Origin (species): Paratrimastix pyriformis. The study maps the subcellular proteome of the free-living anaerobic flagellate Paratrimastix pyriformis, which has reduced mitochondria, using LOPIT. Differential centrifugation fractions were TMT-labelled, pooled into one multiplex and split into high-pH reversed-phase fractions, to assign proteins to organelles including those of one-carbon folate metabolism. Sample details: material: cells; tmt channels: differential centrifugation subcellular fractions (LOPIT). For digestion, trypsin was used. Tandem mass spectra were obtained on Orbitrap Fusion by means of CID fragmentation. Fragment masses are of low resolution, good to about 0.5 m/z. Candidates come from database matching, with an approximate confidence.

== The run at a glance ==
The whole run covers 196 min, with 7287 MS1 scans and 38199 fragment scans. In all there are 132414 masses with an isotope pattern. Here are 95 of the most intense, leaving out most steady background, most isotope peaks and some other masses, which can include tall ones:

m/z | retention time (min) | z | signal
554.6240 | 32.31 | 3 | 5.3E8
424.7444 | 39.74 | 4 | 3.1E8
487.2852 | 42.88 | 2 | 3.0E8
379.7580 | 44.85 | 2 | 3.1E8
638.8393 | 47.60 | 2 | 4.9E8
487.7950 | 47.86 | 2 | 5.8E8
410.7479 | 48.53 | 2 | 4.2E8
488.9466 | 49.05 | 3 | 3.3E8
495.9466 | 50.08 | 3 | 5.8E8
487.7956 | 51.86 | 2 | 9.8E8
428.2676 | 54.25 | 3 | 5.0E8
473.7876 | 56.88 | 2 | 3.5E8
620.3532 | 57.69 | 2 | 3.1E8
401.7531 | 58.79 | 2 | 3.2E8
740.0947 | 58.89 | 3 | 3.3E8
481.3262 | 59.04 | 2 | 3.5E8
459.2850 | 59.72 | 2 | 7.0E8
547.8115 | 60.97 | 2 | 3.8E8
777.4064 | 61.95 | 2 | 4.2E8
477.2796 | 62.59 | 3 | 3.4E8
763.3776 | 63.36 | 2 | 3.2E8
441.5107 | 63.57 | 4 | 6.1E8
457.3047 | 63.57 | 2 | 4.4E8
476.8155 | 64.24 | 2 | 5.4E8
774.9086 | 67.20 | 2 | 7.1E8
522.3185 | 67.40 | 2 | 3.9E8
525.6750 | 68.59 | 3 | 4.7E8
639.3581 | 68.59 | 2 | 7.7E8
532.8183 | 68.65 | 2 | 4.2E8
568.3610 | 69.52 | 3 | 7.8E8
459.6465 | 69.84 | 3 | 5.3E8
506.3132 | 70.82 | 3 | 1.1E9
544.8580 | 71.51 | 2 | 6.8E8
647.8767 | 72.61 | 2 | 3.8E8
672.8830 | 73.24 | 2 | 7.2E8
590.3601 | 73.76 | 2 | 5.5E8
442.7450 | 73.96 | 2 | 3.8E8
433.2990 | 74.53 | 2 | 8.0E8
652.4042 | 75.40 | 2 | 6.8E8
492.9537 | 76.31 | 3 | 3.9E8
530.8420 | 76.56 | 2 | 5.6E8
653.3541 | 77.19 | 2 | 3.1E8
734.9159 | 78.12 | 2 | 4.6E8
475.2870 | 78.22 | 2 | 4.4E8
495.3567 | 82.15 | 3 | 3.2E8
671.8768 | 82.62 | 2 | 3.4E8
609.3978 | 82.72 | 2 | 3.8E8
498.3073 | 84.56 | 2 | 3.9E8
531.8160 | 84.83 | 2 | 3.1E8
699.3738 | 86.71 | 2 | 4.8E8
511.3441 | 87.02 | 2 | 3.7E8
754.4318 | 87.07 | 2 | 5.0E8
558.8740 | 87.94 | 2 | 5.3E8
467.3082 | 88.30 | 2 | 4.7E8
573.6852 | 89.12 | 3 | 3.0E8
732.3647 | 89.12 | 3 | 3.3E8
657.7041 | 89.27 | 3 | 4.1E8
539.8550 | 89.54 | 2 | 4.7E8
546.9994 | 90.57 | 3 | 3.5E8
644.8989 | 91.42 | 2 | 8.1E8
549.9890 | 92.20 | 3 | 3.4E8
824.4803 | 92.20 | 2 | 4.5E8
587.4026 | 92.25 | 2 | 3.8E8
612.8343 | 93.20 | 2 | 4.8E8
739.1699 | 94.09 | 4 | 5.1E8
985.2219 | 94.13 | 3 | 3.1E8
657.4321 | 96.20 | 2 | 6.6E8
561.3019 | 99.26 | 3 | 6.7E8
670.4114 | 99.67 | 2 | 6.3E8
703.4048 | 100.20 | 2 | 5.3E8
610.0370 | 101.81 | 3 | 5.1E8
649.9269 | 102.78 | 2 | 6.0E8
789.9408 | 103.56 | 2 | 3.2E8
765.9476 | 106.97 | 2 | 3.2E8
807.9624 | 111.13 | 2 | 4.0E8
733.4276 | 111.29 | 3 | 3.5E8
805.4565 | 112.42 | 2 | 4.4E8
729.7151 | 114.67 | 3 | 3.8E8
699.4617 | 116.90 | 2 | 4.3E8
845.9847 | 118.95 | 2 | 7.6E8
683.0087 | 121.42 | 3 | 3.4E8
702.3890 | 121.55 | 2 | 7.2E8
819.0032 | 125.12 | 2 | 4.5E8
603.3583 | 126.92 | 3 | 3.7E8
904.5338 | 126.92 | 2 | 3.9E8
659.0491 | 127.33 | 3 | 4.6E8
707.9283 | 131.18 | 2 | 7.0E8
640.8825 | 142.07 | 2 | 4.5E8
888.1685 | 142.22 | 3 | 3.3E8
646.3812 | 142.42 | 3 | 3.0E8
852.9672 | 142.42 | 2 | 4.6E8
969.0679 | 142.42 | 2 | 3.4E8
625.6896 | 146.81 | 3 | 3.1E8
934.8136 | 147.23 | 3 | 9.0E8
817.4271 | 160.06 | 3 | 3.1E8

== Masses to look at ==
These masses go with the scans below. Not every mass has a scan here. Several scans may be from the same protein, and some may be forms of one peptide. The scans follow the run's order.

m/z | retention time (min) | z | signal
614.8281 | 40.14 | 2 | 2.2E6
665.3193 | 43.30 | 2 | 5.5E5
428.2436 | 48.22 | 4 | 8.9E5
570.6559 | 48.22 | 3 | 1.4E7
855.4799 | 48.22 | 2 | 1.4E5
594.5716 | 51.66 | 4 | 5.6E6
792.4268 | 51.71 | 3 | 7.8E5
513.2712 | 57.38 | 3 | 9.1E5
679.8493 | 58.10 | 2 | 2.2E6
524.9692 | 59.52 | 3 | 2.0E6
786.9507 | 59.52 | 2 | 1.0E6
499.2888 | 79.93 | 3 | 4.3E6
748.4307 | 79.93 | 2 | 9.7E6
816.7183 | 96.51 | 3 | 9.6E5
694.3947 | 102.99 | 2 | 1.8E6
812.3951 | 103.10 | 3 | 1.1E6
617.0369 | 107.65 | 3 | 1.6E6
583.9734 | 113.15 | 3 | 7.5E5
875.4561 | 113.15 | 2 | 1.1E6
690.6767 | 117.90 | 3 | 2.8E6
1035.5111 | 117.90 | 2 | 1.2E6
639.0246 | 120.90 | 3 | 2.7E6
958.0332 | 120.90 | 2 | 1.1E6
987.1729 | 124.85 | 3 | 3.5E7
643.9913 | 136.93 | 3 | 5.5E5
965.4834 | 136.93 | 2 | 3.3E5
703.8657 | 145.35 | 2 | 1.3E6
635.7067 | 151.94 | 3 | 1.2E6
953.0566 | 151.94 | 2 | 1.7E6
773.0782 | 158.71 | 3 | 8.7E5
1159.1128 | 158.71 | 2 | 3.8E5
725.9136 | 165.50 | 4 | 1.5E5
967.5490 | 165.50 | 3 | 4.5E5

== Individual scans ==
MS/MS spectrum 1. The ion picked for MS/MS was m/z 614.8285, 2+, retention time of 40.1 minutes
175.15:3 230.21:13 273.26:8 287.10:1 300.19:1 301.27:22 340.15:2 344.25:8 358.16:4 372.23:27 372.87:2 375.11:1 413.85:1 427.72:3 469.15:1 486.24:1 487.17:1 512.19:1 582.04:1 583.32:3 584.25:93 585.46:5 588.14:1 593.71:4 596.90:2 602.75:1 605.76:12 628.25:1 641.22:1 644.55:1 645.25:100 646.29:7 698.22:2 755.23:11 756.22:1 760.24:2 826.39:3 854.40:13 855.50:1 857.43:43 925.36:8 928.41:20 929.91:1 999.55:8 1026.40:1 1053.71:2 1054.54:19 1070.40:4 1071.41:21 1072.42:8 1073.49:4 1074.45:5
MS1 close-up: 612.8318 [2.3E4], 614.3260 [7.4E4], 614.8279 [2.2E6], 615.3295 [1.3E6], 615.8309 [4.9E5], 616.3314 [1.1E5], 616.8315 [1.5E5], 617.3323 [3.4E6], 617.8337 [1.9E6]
Matched peaks:
mz,ion
175.15,y1+
375.11,y3+
645.25,y7+
857.43,y9+
928.41,y10+
301.27,b1+
372.23,b2+
584.25,b4+
755.23,b7+
854.40,b8+
925.36,b9+
1054.54,b10+
358.16,y3-NH3+
273.26,a1+
344.25,a2+
826.39,a8+
605.76,parent-H2O++
646.29,y7+ isotope
756.22,b7+ isotope
855.50,b8+ isotope
Best hit: [TMT6plex]-AAPDGGGVAER
Certainty: high, 99%
Next best: none

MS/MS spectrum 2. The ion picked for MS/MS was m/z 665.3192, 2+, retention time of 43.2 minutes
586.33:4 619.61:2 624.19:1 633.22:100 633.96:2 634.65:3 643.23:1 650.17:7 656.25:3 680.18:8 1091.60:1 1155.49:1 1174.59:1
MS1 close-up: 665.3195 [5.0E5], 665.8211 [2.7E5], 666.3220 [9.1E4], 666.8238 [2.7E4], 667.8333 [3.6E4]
Matched peaks:
mz,ion
680.18,y5+
650.17,b4+
1155.49,b8+
633.22,b4-NH3+
656.25,parent-H2O++
Best hit: [TMT6plex]-AM[Oxidation]SDQTFER
Certainty: low, 60%
Next best: none

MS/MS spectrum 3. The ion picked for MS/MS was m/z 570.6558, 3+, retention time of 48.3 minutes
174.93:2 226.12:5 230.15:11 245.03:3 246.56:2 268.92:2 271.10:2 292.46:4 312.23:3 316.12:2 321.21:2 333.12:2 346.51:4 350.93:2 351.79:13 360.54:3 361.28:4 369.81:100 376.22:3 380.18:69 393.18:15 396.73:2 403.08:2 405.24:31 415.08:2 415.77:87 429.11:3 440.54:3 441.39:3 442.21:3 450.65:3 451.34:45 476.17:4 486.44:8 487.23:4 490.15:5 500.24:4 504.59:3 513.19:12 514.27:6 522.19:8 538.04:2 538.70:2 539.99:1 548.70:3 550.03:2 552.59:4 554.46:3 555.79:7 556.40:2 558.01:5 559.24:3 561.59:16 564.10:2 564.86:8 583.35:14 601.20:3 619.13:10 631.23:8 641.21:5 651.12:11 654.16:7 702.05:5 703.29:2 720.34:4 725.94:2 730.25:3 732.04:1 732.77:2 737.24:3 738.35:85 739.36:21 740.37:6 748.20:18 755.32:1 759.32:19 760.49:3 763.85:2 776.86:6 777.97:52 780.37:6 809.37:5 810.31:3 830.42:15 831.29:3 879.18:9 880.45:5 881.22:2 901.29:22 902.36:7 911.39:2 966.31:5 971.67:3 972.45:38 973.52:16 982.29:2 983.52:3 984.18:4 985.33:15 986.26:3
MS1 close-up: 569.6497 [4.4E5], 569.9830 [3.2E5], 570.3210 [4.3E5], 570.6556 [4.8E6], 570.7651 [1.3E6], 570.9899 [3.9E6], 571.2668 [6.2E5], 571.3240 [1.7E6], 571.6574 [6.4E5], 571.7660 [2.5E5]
Matched peaks:
mz,ion
513.19,y2+
738.35,y4+
369.81,y4++
809.37,y5+
405.24,y5++
880.45,y6+
476.17,y7++
429.11,b2+
500.24,b3+
631.23,b4+
351.79,b5++
759.32,b6+
380.18,b6++
830.42,b7+
415.77,b7++
901.29,b8+
451.34,b8++
972.45,b9+
777.97,b12++
720.34,y4-H2O+
739.36,y4+ isotope
760.49,b6+ isotope
810.31,y5+ isotope
831.29,b7+ isotope
902.36,b8+ isotope
973.52,b9+ isotope
Best hit: [TMT6plex]-QAAMAGAAAPQK[TMT6plex]H
Certainty: high, 99%
Next best: none

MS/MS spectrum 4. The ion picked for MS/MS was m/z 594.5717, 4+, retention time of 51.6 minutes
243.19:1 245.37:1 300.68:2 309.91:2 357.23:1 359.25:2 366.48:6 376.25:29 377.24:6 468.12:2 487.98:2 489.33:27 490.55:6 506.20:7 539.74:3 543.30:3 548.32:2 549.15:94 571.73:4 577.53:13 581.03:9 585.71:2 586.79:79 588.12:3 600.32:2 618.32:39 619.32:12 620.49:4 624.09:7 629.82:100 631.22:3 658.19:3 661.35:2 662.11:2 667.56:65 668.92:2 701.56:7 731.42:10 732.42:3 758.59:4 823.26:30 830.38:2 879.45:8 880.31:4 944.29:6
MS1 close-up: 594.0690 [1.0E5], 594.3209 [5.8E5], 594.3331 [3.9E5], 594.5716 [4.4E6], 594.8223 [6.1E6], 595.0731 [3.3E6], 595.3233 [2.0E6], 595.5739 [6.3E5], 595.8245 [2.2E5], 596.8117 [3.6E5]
Matched peaks:
mz,ion
376.25,y1+
489.33,y2+
618.32,y3+
731.42,y4+
701.56,b10++
758.59,b11++
823.26,b12++
549.15,b12+++
879.45,b13++
586.79,b13+++
629.82,b14+++
667.56,b15+++
377.24,y1+ isotope
619.32,y3+ isotope
732.42,y4+ isotope
Best hit: [TMT6plex]-RLHHEC[Carbamidomethyl]GPGQNEIELK[TMT6plex]
Certainty: fairly high, 90%
Next best: none

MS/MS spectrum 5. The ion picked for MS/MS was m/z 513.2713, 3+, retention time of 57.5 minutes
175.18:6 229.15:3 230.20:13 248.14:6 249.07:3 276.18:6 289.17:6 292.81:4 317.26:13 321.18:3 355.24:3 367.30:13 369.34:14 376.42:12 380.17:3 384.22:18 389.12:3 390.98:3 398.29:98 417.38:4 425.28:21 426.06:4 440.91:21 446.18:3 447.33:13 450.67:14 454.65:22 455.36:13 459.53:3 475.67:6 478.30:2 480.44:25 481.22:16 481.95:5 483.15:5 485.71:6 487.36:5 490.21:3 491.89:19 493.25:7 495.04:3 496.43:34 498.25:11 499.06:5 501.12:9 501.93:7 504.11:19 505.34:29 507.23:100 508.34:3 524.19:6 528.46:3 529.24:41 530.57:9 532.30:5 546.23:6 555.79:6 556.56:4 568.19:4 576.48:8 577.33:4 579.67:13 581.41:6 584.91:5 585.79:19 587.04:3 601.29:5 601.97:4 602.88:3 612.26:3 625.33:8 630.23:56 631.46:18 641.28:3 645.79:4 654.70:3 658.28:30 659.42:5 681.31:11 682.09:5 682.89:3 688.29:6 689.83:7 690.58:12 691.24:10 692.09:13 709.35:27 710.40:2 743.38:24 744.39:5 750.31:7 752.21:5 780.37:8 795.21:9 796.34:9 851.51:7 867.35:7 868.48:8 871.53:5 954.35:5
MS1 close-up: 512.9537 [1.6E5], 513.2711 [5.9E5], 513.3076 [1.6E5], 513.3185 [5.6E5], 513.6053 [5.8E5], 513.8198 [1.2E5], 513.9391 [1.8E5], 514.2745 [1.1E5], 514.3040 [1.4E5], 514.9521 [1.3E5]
Matched peaks:
mz,ion
175.18,y1+
630.23,y5+
743.38,y6+
440.91,y7++
658.28,b4+
398.29,b5++
454.65,b6++
585.79,b8++
496.43,b7-H2O++ or y8-H2O++
505.34,y8++ or b7++
529.24,y4+ or b3+
507.23,parent-H2O+++
659.42,b4+ isotope
744.39,y6+ isotope
Best hit: [TMT6plex]-GIEEHLTC[Carbamidomethyl]PPR
Certainty: fairly high, 95%
Next best: none

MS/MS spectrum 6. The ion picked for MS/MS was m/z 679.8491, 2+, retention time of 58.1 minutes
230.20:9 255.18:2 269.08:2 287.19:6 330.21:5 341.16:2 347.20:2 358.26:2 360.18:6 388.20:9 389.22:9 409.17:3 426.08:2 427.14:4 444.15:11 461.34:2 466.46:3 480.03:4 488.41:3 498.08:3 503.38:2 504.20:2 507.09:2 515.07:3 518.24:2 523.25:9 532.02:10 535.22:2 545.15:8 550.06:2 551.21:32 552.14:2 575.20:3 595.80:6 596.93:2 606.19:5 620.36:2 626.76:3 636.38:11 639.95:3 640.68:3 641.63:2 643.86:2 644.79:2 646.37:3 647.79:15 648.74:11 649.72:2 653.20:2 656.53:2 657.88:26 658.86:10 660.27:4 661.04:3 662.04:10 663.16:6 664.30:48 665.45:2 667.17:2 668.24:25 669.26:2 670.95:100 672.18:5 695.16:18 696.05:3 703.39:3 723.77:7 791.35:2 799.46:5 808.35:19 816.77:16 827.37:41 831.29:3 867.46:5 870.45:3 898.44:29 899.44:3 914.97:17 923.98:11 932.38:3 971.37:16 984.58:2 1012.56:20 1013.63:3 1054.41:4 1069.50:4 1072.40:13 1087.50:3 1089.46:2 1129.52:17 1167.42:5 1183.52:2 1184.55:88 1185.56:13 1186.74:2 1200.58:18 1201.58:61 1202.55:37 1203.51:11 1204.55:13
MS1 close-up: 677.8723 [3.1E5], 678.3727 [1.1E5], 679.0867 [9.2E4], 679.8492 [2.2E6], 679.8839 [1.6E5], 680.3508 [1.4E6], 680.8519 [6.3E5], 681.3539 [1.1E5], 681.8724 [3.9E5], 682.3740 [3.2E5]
Matched peaks:
mz,ion
347.20,y3+
695.16,y6+
808.35,y7+
971.37,y8+
1072.40,y9+
287.19,b1+
388.20,b2+
551.21,b3+
664.30,b4+
827.37,b5+
898.44,b6+
1012.56,b7+
1069.50,b8+
1184.55,b9+
444.15,y4-NH3+
791.35,y7-NH3+
1054.41,y9-H2O+
646.37,b4-H2O+
1167.42,b9-NH3+
360.18,a2+
523.25,a3+
636.38,a4+
870.45,a6+
670.95,parent-H2O++
552.14,b3+ isotope
665.45,b4+ isotope
696.05,y6+ isotope
899.44,b6+ isotope
1013.63,b7+ isotope
1185.56,b9+ isotope
Best hit: [TMT6plex]-GTYIYANGDR
Certainty: high, 99%
Next best: none

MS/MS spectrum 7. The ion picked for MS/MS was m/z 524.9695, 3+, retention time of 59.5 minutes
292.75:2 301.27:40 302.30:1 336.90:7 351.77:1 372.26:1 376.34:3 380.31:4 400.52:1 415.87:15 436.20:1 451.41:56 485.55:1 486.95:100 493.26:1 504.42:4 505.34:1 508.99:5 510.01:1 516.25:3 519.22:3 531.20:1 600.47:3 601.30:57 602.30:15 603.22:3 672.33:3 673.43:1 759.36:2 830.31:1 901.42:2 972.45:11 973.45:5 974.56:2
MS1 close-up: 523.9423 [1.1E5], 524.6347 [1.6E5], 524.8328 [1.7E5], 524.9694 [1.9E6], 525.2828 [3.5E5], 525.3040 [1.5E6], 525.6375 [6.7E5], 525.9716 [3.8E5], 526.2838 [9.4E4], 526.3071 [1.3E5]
Compared with scan 3, this peptide measures about 137.06 Da lighter. Shared peaks include that scan's b6+, b6++, b7++, b8+, b8++ and b9+. Shifted by that mass, divided by the ion's charge: scan 3's y2+ to 376.34 (y1+ here), y4+ to 601.30 (y3+ here), y4++ to 301.27 (y3++ here), y5+ to 672.33 (y4+ here), y5++ to 336.90 (y4++ here).
Matched peaks:
mz,ion
376.34,y1+
504.42,y2+
601.30,y3+
301.27,y3++
672.33,y4+
336.90,y4++
759.36,b6+
380.31,b6++
415.87,b7++
901.42,b8+
451.41,b8++
972.45,b9+
486.95,b9++
519.22,parent-H2O+++
505.34,y2+ isotope
602.30,y3+ isotope
673.43,y4+ isotope
973.45,b9+ isotope
Best hit: [TMT6plex]-QAAMAGAAAPQK[TMT6plex]
Certainty: high, 99%
Next best: none

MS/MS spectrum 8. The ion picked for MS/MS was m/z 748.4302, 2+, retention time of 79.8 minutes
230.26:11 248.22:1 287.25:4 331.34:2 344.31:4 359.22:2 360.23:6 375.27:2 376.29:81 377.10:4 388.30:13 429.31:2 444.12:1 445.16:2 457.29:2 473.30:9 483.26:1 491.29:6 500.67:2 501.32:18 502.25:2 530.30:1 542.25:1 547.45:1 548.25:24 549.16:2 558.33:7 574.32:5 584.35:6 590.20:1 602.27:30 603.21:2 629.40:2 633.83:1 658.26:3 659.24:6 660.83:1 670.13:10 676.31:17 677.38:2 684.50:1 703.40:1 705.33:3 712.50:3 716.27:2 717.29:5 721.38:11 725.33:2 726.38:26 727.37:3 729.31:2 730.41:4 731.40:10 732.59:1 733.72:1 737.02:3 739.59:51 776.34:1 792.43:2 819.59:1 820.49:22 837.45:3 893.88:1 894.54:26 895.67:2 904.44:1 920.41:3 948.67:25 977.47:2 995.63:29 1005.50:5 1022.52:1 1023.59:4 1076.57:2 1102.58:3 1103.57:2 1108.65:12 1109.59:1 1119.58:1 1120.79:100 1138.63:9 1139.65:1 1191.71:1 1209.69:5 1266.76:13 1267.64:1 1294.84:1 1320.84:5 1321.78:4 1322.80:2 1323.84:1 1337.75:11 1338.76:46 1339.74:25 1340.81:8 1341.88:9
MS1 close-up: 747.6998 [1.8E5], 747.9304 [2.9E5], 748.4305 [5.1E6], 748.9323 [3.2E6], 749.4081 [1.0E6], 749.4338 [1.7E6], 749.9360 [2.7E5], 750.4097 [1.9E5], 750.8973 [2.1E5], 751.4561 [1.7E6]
Matched peaks:
mz,ion
376.29,y1+
491.29,y2+
548.25,y3+
676.31,y4+
894.54,y6+
995.63,y7+
1108.65,y8+
1209.69,y9+
287.25,b1+
388.30,b2+
501.32,b3+
602.27,b4+
820.49,b6+
948.67,b7+
1005.50,b8+
1120.79,b9+
359.22,y1-NH3+
658.26,y4-H2O+
659.24,y4-NH3+
730.41,y5-NH3+
584.35,b4-H2O+
731.40,b5-H2O+
1102.58,b9-H2O+
360.23,a2+
574.32,a4+
721.38,a5+
792.43,a6+
473.30,a3+ or y2-H2O+
739.59,parent-H2O++
377.10,y1+ isotope
502.25,b3+ isotope
549.16,y3+ isotope
603.21,b4+ isotope
677.38,y4+ isotope
732.59,b5-H2O+ isotope
895.67,y6+ isotope
1109.59,y8+ isotope
Best hit: [TMT6plex]-GTLTFAQGDK[TMT6plex]
Certainty: high, 99%
Next best: none

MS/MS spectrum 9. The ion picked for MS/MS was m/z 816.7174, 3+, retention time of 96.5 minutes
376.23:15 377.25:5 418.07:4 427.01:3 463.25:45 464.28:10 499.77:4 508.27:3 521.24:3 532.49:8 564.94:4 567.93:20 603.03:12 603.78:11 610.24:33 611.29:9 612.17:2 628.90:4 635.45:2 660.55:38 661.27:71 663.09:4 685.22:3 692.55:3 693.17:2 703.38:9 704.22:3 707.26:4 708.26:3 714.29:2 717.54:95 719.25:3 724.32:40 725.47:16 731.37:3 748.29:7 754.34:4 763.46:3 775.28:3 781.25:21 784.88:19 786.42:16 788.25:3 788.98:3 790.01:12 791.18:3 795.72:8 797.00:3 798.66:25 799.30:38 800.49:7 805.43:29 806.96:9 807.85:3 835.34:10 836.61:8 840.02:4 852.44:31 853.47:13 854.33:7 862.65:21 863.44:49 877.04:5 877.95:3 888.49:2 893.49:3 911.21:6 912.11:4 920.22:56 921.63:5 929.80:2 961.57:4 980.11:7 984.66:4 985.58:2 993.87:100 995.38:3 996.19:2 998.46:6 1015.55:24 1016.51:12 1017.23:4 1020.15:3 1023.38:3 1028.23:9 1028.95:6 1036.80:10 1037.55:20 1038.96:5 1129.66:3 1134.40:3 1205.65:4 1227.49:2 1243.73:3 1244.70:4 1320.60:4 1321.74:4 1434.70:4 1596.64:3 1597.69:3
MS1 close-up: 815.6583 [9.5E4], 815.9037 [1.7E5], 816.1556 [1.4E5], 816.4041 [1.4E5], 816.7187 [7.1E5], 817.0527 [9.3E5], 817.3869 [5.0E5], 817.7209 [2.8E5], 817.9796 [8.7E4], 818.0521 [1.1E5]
Matched peaks:
mz,ion
376.23,y1+
463.25,y2+
610.24,y3+
724.32,y4+
852.44,y5+
1015.55,y6+
508.27,y6++
1243.73,y8+
805.43,b4+
1134.40,b7+
567.93,b7++
603.03,b8++
1320.60,b9+
660.55,b9++
717.54,b10++
1596.64,b11+
799.30,b11++
862.65,b12++
920.22,b13++
993.87,b14++
835.34,y5-NH3+
998.46,y6-NH3+
790.01,b11-H2O++
1036.80,b15++ or y15++
464.28,y2+ isotope
611.29,y3+ isotope
725.47,y4+ isotope
853.47,y5+ isotope
1016.51,y6+ isotope
1321.74,b9+ isotope
1597.69,b11+ isotope
Best hit: [TMT6plex]-M[Oxidation]HC[Carbamidomethyl]MEEAADLYQNFSK[TMT6plex]
Certainty: medium, 65%
Next best: [TMT6plex]-MHC[Carbamidomethyl]M[Oxidation]EEAADLYQNFSK[TMT6plex] (very low, 35%)
These differ only in where the modification sits.

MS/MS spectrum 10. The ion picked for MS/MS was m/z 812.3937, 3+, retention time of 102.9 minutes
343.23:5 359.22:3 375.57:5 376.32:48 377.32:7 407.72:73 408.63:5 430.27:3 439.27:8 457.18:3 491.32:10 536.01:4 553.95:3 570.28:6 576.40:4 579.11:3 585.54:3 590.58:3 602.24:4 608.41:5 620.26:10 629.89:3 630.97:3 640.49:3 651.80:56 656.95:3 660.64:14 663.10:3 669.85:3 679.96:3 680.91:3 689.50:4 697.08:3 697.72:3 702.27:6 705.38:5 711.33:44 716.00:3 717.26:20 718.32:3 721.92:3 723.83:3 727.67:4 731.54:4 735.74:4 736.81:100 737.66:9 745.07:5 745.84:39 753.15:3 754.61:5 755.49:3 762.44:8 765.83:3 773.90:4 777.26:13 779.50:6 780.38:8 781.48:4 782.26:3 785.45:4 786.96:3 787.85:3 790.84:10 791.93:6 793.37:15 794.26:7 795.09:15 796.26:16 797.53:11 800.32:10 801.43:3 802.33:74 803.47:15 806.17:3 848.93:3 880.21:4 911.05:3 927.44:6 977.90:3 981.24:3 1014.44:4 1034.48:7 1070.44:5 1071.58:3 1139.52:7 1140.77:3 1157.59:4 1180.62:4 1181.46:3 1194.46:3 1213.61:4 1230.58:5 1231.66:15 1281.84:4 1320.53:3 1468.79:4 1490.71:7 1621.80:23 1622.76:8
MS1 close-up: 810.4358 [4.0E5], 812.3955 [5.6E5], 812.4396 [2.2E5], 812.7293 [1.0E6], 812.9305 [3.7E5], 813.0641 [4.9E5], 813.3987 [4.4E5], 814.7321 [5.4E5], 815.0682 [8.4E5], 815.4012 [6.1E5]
Matched peaks:
mz,ion
376.32,y1+
491.32,y2+
620.26,y3+
717.26,y4+
407.72,y5++
927.44,y6+
1014.44,y7+
1070.44,b8+
1157.59,b9+
1320.53,b10+
660.64,b10++
711.33,b11++
1621.80,b13+
796.26,y5-H2O+
797.53,y5-NH3+
651.80,b10-H2O++
745.84,b12-H2O++
802.33,b13-H2O++
377.32,y1+ isotope
718.32,y4+ isotope
1071.58,b8+ isotope
1622.76,b13+ isotope
Best hit: [TMT6plex]-DGSYMDTASYTSLPPEDK[TMT6plex]
Certainty: high, 99%
Next best: none

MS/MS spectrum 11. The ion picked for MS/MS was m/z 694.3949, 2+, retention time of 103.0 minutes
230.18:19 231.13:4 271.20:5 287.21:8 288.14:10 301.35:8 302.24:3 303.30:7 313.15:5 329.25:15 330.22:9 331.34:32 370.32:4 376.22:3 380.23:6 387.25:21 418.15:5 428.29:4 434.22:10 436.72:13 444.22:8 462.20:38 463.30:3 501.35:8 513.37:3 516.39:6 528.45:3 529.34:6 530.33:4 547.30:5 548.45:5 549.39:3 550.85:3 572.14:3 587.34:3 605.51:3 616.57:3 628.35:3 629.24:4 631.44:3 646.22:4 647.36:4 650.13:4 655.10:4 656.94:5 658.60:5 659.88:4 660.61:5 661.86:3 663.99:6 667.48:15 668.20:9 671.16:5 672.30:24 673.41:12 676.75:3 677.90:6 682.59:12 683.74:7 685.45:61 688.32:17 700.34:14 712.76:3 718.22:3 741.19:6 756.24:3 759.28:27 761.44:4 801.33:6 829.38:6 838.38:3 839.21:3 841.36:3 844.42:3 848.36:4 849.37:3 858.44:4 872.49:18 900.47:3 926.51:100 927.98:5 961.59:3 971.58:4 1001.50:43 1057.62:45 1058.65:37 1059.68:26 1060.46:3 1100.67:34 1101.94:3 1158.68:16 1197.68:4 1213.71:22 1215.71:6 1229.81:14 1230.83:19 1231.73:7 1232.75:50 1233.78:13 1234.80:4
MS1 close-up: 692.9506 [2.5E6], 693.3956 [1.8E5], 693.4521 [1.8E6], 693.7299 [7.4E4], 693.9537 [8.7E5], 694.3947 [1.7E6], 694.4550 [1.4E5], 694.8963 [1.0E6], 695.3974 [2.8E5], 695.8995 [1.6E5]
Matched peaks:
mz,ion
288.14,y2+
387.25,y3+
516.39,y4+
700.34,y6+
829.38,y7+
926.51,y8+
1057.62,y9+
331.34,b1+
462.20,b2+
688.32,b4+
759.28,b5+
872.49,b6+
1001.50,b7+
1100.67,b8+
1213.71,b9+
271.20,y2-NH3+
370.32,y3-NH3+
444.22,b2-H2O+
303.30,a1+
434.22,a2+
844.42,a6+
685.45,parent-H2O++
463.30,b2+ isotope
1058.65,y9+ isotope
Best hit: [TMT6plex]-TMPEAIEVLR
Certainty: high, 99%
Next best: none

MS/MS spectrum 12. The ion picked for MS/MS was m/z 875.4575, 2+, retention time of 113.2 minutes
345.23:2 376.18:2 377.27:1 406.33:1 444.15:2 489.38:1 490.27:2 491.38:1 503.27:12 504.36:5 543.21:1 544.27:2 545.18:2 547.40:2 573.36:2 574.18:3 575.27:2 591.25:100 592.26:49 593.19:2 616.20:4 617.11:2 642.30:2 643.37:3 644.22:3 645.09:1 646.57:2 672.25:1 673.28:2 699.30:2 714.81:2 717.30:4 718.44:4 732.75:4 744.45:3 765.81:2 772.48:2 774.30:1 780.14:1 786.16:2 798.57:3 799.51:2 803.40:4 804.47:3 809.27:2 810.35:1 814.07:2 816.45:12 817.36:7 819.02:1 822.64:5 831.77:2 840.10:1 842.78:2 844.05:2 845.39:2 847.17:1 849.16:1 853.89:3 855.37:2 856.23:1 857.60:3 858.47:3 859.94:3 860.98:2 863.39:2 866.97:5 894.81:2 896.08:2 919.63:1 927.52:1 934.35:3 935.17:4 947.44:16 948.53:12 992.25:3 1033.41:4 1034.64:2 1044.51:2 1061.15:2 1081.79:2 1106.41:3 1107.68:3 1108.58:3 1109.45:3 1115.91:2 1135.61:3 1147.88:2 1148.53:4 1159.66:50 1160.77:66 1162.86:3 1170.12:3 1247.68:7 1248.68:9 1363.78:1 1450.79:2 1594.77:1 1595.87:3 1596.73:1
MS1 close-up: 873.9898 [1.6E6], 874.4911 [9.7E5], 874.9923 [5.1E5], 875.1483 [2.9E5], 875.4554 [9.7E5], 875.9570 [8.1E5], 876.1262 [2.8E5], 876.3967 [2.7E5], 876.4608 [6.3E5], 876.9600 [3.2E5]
Matched peaks:
mz,ion
591.25,y5+
803.40,y7+
934.35,y8+
1033.41,y9+
1247.68,y11+
503.27,b3+
616.20,b4+
717.30,b5+
816.45,b6+
947.44,b7+
1159.66,b9+
574.18,y5-NH3+
504.36,b3+ isotope
592.26,y5+ isotope
617.11,b4+ isotope
804.47,y7+ isotope
817.36,b6+ isotope
948.53,b7+ isotope
Best hit: [TMT6plex]-ASDLTVMPDPATFR
Certainty: high, 99%
Next best: none

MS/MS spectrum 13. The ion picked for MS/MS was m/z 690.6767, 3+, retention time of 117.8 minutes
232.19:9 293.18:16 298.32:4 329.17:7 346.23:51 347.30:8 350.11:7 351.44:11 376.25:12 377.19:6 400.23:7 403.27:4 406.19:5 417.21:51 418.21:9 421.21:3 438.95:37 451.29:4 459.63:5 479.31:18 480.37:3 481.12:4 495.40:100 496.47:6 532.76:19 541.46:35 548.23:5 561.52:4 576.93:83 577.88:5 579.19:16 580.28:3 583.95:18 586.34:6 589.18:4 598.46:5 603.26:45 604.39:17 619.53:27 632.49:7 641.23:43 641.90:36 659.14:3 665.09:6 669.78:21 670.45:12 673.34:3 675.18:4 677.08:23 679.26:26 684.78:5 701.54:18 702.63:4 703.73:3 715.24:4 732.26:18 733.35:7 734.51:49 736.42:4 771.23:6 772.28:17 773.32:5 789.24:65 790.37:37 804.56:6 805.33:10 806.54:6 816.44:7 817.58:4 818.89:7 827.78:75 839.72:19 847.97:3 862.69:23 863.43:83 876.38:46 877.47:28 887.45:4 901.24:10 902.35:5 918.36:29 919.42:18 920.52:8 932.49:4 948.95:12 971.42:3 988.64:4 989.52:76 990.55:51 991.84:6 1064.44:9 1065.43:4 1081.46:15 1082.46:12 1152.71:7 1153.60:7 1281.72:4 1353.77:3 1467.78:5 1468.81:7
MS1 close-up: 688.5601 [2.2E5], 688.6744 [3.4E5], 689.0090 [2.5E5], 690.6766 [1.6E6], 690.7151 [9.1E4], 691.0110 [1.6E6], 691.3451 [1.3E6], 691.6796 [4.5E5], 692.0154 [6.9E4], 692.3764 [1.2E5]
Matched peaks:
mz,ion
232.19,y2+
346.23,y3+
417.21,y4+
603.26,y5+
732.26,y6+
789.24,y7+
918.36,y8+
459.63,y8++
1081.46,y9+
541.46,y9++
579.19,b3+
805.33,b5+
876.38,b6+
438.95,b6++
989.52,b7+
495.40,b7++
1152.71,b8+
576.93,b8++
1281.72,b9+
641.23,b9++
669.78,b10++
1467.78,b11+
734.51,b11++
827.78,b12++
948.95,b15++
329.17,y3-NH3+
400.23,y4-NH3+
586.34,y5-NH3+
715.24,y6-NH3+
772.28,y7-NH3+
1064.44,y9-NH3+
418.21,y4+ isotope
580.28,b3+ isotope
604.39,y5+ isotope
733.35,y6+ isotope
773.32,y7-NH3+ isotope
790.37,y7+ isotope
877.47,b6+ isotope
919.42,y8+ isotope
990.55,b7+ isotope
1065.43,y9-NH3+ isotope
1082.46,y9+ isotope
Best hit: [TMT6plex]-FTTPEAIYEGEWANGR
Certainty: high, 99%
Next best: none

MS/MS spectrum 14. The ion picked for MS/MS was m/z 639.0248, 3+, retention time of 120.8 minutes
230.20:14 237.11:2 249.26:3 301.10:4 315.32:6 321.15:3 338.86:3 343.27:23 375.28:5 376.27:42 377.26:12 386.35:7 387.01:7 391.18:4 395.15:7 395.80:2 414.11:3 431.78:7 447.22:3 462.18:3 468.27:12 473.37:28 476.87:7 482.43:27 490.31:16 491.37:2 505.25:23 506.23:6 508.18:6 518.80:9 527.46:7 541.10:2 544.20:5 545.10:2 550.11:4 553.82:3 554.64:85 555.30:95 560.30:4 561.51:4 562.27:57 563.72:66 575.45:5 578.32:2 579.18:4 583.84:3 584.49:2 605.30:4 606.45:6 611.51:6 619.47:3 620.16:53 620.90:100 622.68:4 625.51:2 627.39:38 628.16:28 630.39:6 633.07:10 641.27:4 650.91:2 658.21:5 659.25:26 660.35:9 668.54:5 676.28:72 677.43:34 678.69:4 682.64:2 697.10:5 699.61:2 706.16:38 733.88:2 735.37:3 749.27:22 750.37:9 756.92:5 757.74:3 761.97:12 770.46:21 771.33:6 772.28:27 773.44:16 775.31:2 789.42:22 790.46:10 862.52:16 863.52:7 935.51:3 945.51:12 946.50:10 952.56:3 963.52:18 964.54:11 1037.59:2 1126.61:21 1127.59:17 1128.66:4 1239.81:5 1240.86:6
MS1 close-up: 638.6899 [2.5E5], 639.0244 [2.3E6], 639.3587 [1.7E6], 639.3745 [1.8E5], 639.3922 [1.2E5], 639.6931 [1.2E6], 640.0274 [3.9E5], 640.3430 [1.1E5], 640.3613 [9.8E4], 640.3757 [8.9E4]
Matched peaks:
mz,ion
376.27,y1+
505.25,y2+
562.27,y3+
676.28,y4+
789.42,y5+
952.56,y6+
476.87,y6++
583.84,y8++
579.18,b3+
749.27,b5+
862.52,b6+
431.78,b6++
963.52,b7+
482.43,b7++
1126.61,b8+
563.72,b8++
620.16,b9++
706.16,b11++
770.46,b12++
659.25,y4-NH3+
945.51,b7-H2O+
473.37,b7-H2O++
554.64,b8-H2O++
633.07,parent-H2O+++
377.26,y1+ isotope
506.23,y2+ isotope
660.35,y4-NH3+ isotope
790.46,y5+ isotope
863.52,b6+ isotope
964.54,b7+ isotope
1127.59,b8+ isotope
Best hit: [TMT6plex]-EGYGILTYINGEK[TMT6plex]
Certainty: high, 99%
Next best: none

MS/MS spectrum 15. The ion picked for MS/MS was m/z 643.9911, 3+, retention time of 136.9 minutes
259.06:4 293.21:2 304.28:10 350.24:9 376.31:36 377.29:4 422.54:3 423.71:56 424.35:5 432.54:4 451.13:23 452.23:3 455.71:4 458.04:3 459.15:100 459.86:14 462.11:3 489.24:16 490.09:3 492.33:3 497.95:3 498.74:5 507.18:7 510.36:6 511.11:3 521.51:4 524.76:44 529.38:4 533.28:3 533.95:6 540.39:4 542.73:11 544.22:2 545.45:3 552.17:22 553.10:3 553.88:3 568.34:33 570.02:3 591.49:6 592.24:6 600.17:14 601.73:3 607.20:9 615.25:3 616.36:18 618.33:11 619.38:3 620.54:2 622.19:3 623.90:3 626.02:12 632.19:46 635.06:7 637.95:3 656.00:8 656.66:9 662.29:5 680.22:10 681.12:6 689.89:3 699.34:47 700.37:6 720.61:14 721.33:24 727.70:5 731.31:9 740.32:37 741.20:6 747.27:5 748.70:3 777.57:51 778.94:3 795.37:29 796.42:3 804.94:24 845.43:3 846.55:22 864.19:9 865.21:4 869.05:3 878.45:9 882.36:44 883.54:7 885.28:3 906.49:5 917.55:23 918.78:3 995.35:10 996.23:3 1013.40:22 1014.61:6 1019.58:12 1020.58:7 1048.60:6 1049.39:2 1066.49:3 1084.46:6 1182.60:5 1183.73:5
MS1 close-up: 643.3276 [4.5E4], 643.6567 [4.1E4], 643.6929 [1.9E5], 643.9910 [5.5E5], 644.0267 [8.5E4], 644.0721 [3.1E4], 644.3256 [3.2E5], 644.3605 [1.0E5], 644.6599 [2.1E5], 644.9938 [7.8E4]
Matched peaks:
mz,ion
304.28,y2+
451.13,y3+
552.17,y4+
680.22,y5+
795.37,y6+
882.36,y7+
1013.40,y8+
1084.46,y9+
542.73,y9++
616.36,y10++
529.38,b3+
600.17,b4+
699.34,b5+
846.55,b6+
423.71,b6++
917.55,b7+
459.15,b7++
1048.60,b8+
524.76,b8++
568.34,b9++
626.02,b10++
740.32,b12++
878.45,b14++
662.29,y5-H2O+
995.35,y8-H2O+
607.20,y10-H2O++
731.31,b12-H2O++
804.94,b13-H2O++
452.23,y3+ isotope
553.10,y4+ isotope
681.12,y5+ isotope
700.37,b5+ isotope
796.42,y6+ isotope
883.54,y7+ isotope
996.23,y8-H2O+ isotope
Best hit: [TMT6plex]-DIAAVFAMSDQTFER
Certainty: high, 99%
Next best: none

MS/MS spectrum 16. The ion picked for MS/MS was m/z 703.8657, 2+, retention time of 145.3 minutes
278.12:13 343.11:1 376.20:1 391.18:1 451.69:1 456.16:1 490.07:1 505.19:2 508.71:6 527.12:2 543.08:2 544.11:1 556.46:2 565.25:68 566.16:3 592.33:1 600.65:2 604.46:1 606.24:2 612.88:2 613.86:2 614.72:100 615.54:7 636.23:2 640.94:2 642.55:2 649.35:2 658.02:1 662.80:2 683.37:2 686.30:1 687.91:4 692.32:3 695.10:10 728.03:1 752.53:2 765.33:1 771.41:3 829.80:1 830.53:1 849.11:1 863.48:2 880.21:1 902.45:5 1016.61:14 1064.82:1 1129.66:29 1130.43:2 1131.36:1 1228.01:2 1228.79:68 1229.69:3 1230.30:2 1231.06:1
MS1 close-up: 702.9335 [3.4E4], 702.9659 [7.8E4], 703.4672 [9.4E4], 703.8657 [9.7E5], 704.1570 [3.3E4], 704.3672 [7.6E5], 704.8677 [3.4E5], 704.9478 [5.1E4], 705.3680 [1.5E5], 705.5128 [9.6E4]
Matched peaks:
mz,ion
278.12,y2+
505.19,y4+
771.41,b5+
902.45,b6+
1016.61,b7+
1129.66,b8+
1228.79,b9+
695.10,parent-H2O++
1229.69,b9+ isotope
Best hit: [TMT6plex]-LLADEMNLVC[Carbamidomethyl]
Certainty: high, 99%
Next best: none

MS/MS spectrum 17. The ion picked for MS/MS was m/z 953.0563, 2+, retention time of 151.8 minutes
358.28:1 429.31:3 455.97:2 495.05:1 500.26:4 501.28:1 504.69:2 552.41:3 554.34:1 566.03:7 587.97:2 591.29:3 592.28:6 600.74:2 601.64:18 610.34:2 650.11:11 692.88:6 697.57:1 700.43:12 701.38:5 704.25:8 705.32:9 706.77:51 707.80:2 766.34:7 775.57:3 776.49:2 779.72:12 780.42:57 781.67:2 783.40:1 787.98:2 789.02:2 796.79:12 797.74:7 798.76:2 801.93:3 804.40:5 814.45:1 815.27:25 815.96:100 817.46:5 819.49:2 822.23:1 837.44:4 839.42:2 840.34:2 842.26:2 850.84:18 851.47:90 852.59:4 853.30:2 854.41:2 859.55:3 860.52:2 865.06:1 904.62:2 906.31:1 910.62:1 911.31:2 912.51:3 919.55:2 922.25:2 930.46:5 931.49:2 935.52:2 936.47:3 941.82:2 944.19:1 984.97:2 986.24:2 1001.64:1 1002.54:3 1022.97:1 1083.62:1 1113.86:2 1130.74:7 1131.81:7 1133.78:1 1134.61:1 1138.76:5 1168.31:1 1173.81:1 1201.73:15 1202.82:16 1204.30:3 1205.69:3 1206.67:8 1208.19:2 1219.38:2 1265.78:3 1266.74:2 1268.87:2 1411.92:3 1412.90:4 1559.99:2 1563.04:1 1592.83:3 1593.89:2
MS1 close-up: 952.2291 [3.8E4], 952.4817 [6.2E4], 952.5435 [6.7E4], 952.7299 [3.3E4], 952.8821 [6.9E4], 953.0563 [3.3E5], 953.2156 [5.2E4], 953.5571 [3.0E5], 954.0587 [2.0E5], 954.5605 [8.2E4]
Matched peaks:
mz,ion
704.25,y6+
775.57,y7+
1205.69,y11+
700.43,b2+
854.41,b4+
1130.74,b6+
1201.73,b7+
601.64,b7++
650.11,b8++
1411.92,b9+
706.77,b9++
815.96,b11++
851.47,b12++
779.72,b3-H2O+
837.44,b4-NH3+
780.42,b3-NH3+ or b10++
701.38,b2+ isotope
Best hit: [TMT6plex]-LK[TMT6plex]PGFEAPIFAAW
Certainty: high, 99%
Next best: none

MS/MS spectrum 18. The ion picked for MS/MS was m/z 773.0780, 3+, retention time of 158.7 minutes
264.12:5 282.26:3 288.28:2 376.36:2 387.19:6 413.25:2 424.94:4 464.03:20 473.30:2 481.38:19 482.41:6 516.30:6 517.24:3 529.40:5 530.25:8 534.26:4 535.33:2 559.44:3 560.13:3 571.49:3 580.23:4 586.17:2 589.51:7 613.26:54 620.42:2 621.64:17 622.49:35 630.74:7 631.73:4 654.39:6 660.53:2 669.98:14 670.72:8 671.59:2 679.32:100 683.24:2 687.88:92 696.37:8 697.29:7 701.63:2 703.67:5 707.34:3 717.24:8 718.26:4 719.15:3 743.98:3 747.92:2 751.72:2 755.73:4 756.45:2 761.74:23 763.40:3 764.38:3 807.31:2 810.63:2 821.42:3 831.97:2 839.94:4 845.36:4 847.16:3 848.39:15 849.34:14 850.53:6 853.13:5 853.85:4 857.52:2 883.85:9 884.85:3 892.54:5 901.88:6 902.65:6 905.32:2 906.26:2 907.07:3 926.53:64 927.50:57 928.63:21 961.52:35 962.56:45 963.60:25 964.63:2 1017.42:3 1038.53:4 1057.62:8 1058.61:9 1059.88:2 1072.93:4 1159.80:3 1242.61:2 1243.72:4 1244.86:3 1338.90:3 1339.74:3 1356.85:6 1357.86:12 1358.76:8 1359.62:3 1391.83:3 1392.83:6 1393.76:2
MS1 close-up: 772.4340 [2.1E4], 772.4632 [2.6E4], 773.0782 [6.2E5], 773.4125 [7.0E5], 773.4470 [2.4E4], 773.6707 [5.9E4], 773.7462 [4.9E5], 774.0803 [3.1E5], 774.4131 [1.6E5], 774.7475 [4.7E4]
Compared with scan 11, the neutral mass is about 929.44 Da heavier. Shared peaks include that scan's y2+, y3+, y4+, y8+ and y9+. Moved by the same mass: scan 11's b2+ to 1391.83 (b11+ here).
Matched peaks:
mz,ion
288.28,y2+
387.19,y3+
516.30,y4+
926.53,y8+
464.03,y8++
1057.62,y9+
529.40,y9++
679.32,y12++
717.24,b5+
848.39,b6+
961.52,b7+
481.38,b7++
1058.61,b8+
1391.83,b11+
696.37,b11++
669.98,y12-H2O++
718.26,b5+ isotope
Best hit: [TMT6plex]-AMGIDMLPTTMPEAIEVLR
Certainty: high, 99%
Next best: none

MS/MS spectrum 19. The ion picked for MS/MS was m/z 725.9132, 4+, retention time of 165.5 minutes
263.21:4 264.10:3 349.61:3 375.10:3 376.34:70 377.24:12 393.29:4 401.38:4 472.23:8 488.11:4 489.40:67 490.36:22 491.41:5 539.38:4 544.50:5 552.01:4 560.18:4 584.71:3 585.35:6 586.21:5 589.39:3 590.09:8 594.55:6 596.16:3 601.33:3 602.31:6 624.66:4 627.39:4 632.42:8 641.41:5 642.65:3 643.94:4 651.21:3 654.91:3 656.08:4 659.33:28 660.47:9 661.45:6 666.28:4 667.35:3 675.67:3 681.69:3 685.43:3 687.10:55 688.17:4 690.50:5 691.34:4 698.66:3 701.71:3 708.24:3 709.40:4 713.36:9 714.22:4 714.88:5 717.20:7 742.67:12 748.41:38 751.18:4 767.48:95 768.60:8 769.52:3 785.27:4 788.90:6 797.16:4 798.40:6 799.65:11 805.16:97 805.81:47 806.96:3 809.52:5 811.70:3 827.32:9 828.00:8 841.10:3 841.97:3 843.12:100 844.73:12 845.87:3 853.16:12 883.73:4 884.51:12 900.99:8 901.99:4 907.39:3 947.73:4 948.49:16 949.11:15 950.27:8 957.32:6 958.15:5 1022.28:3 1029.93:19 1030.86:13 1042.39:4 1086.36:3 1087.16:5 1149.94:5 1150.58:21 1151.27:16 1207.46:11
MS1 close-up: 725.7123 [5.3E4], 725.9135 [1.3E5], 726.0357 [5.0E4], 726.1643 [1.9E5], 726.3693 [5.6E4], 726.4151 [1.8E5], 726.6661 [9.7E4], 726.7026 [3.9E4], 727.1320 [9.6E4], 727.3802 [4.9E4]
Matched peaks:
mz,ion
376.34,y1+
489.40,y2+
602.31,y3+
659.33,y4+
853.16,y22+++
748.41,b5+
742.67,b12++
948.49,b16++
1029.93,b17++
827.32,b14++ or b6-H2O+
1150.58,b9-H2O+ or b20++
377.24,y1+ isotope
490.36,y2+ isotope
660.47,y4+ isotope
Best hit: [TMT6plex]-NLFSGPHEGLSDIGLQYIAGLLK[TMT6plex]
Certainty: high, 98%
Next best: none

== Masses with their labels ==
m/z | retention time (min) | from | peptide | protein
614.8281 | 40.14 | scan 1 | [TMT6plex]-AAPDGGGVAER | Phosphatidylinositol-4-phosphate 5-kinase (A0ABQ8UMC9)
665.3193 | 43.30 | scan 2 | [TMT6plex]-AM[Oxidation]SDQTFER (uncertain) | Glutamine synthetase (A0ABQ8UJ02), if the peptide is right
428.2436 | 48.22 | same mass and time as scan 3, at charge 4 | [TMT6plex]-QAAMAGAAAPQK[TMT6plex]H | Glutamine synthetase (A0ABQ8UJ02)
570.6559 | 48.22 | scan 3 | [TMT6plex]-QAAMAGAAAPQK[TMT6plex]H | Glutamine synthetase (A0ABQ8UJ02)
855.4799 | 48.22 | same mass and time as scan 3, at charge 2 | [TMT6plex]-QAAMAGAAAPQK[TMT6plex]H | Glutamine synthetase (A0ABQ8UJ02)
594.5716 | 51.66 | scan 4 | [TMT6plex]-RLHHEC[Carbamidomethyl]GPGQNEIELK[TMT6plex] | Glutamine synthetase (A0ABQ8UJ02)
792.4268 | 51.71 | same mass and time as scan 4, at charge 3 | [TMT6plex]-RLHHEC[Carbamidomethyl]GPGQNEIELK[TMT6plex] | Glutamine synthetase (A0ABQ8UJ02)
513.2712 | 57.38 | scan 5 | [TMT6plex]-GIEEHLTC[Carbamidomethyl]PPR | Glutamine synthetase (A0ABQ8UJ02)
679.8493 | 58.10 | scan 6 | [TMT6plex]-GTYIYANGDR | Phosphatidylinositol-4-phosphate 5-kinase (A0ABQ8UMC9)
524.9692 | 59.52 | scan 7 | [TMT6plex]-QAAMAGAAAPQK[TMT6plex] | Glutamine synthetase (A0ABQ8UJ02)
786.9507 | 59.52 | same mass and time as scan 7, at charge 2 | [TMT6plex]-QAAMAGAAAPQK[TMT6plex] | Glutamine synthetase (A0ABQ8UJ02)
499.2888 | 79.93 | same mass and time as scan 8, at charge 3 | [TMT6plex]-GTLTFAQGDK[TMT6plex] | Phosphatidylinositol-4-phosphate 5-kinase (A0ABQ8UMC9)
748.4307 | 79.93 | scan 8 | [TMT6plex]-GTLTFAQGDK[TMT6plex] | Phosphatidylinositol-4-phosphate 5-kinase (A0ABQ8UMC9)
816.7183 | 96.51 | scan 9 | [TMT6plex]-M[Oxidation]HC[Carbamidomethyl]MEEAADLYQNFSK[TMT6plex] (site uncertain) | Glutamine synthetase (A0ABQ8UJ02)
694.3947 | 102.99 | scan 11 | [TMT6plex]-TMPEAIEVLR | Glutamine synthetase (A0ABQ8UJ02)
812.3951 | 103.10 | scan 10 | [TMT6plex]-DGSYMDTASYTSLPPEDK[TMT6plex] | Glutamine synthetase (A0ABQ8UJ02)
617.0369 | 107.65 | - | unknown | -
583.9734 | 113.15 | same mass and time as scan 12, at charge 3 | [TMT6plex]-ASDLTVMPDPATFR | Glutamine synthetase (A0ABQ8UJ02)
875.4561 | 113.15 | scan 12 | [TMT6plex]-ASDLTVMPDPATFR | Glutamine synthetase (A0ABQ8UJ02)
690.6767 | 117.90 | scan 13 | [TMT6plex]-FTTPEAIYEGEWANGR | Phosphatidylinositol-4-phosphate 5-kinase (A0ABQ8UMC9)
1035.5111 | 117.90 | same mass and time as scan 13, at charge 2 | [TMT6plex]-FTTPEAIYEGEWANGR | Phosphatidylinositol-4-phosphate 5-kinase (A0ABQ8UMC9)
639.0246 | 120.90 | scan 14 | [TMT6plex]-EGYGILTYINGEK[TMT6plex] | Phosphatidylinositol-4-phosphate 5-kinase (A0ABQ8UMC9)
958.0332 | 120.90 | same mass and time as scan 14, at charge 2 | [TMT6plex]-EGYGILTYINGEK[TMT6plex] | Phosphatidylinositol-4-phosphate 5-kinase (A0ABQ8UMC9)
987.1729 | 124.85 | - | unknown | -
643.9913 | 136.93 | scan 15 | [TMT6plex]-DIAAVFAMSDQTFER | Glutamine synthetase (A0ABQ8UJ02)
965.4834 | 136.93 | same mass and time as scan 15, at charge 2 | [TMT6plex]-DIAAVFAMSDQTFER | Glutamine synthetase (A0ABQ8UJ02)
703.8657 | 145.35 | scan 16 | [TMT6plex]-LLADEMNLVC[Carbamidomethyl] | Glutamine synthetase (A0ABQ8UJ02)
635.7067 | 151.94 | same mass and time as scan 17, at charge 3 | [TMT6plex]-LK[TMT6plex]PGFEAPIFAAW | Glutamine synthetase (A0ABQ8UJ02)
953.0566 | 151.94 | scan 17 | [TMT6plex]-LK[TMT6plex]PGFEAPIFAAW | Glutamine synthetase (A0ABQ8UJ02)
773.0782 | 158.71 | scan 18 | [TMT6plex]-AMGIDMLPTTMPEAIEVLR | Glutamine synthetase (A0ABQ8UJ02)
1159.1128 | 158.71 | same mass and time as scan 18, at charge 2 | [TMT6plex]-AMGIDMLPTTMPEAIEVLR | Glutamine synthetase (A0ABQ8UJ02)
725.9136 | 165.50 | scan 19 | [TMT6plex]-NLFSGPHEGLSDIGLQYIAGLLK[TMT6plex] | Glutamine synthetase (A0ABQ8UJ02)
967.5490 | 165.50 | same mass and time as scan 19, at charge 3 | [TMT6plex]-NLFSGPHEGLSDIGLQYIAGLLK[TMT6plex] | Glutamine synthetase (A0ABQ8UJ02)

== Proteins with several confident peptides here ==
- Scans 1, 6, 8, 13 and 14: 5 peptides of Phosphatidylinositol-4-phosphate 5-kinase (PAPYR_4355, A0ABQ8UMC9). These scans cover residues 97-106, 125-135, 192-204, 218-227 and 289-304 of its 347 residues.
- Scans 3, 4, 5, 7, 9, 10, 11, 12, 15, 16, 17, 18 and 19: 13 peptides of Glutamine synthetase (PAPYR_6825, A0ABQ8UJ02). These scans cover residues 40-55, 72-85, 145-162, 183-198, 218-227, 255-277, 281-308, 357-367, 383-401 and 423-435 of its 435 residues. Scan 2 may belong here too.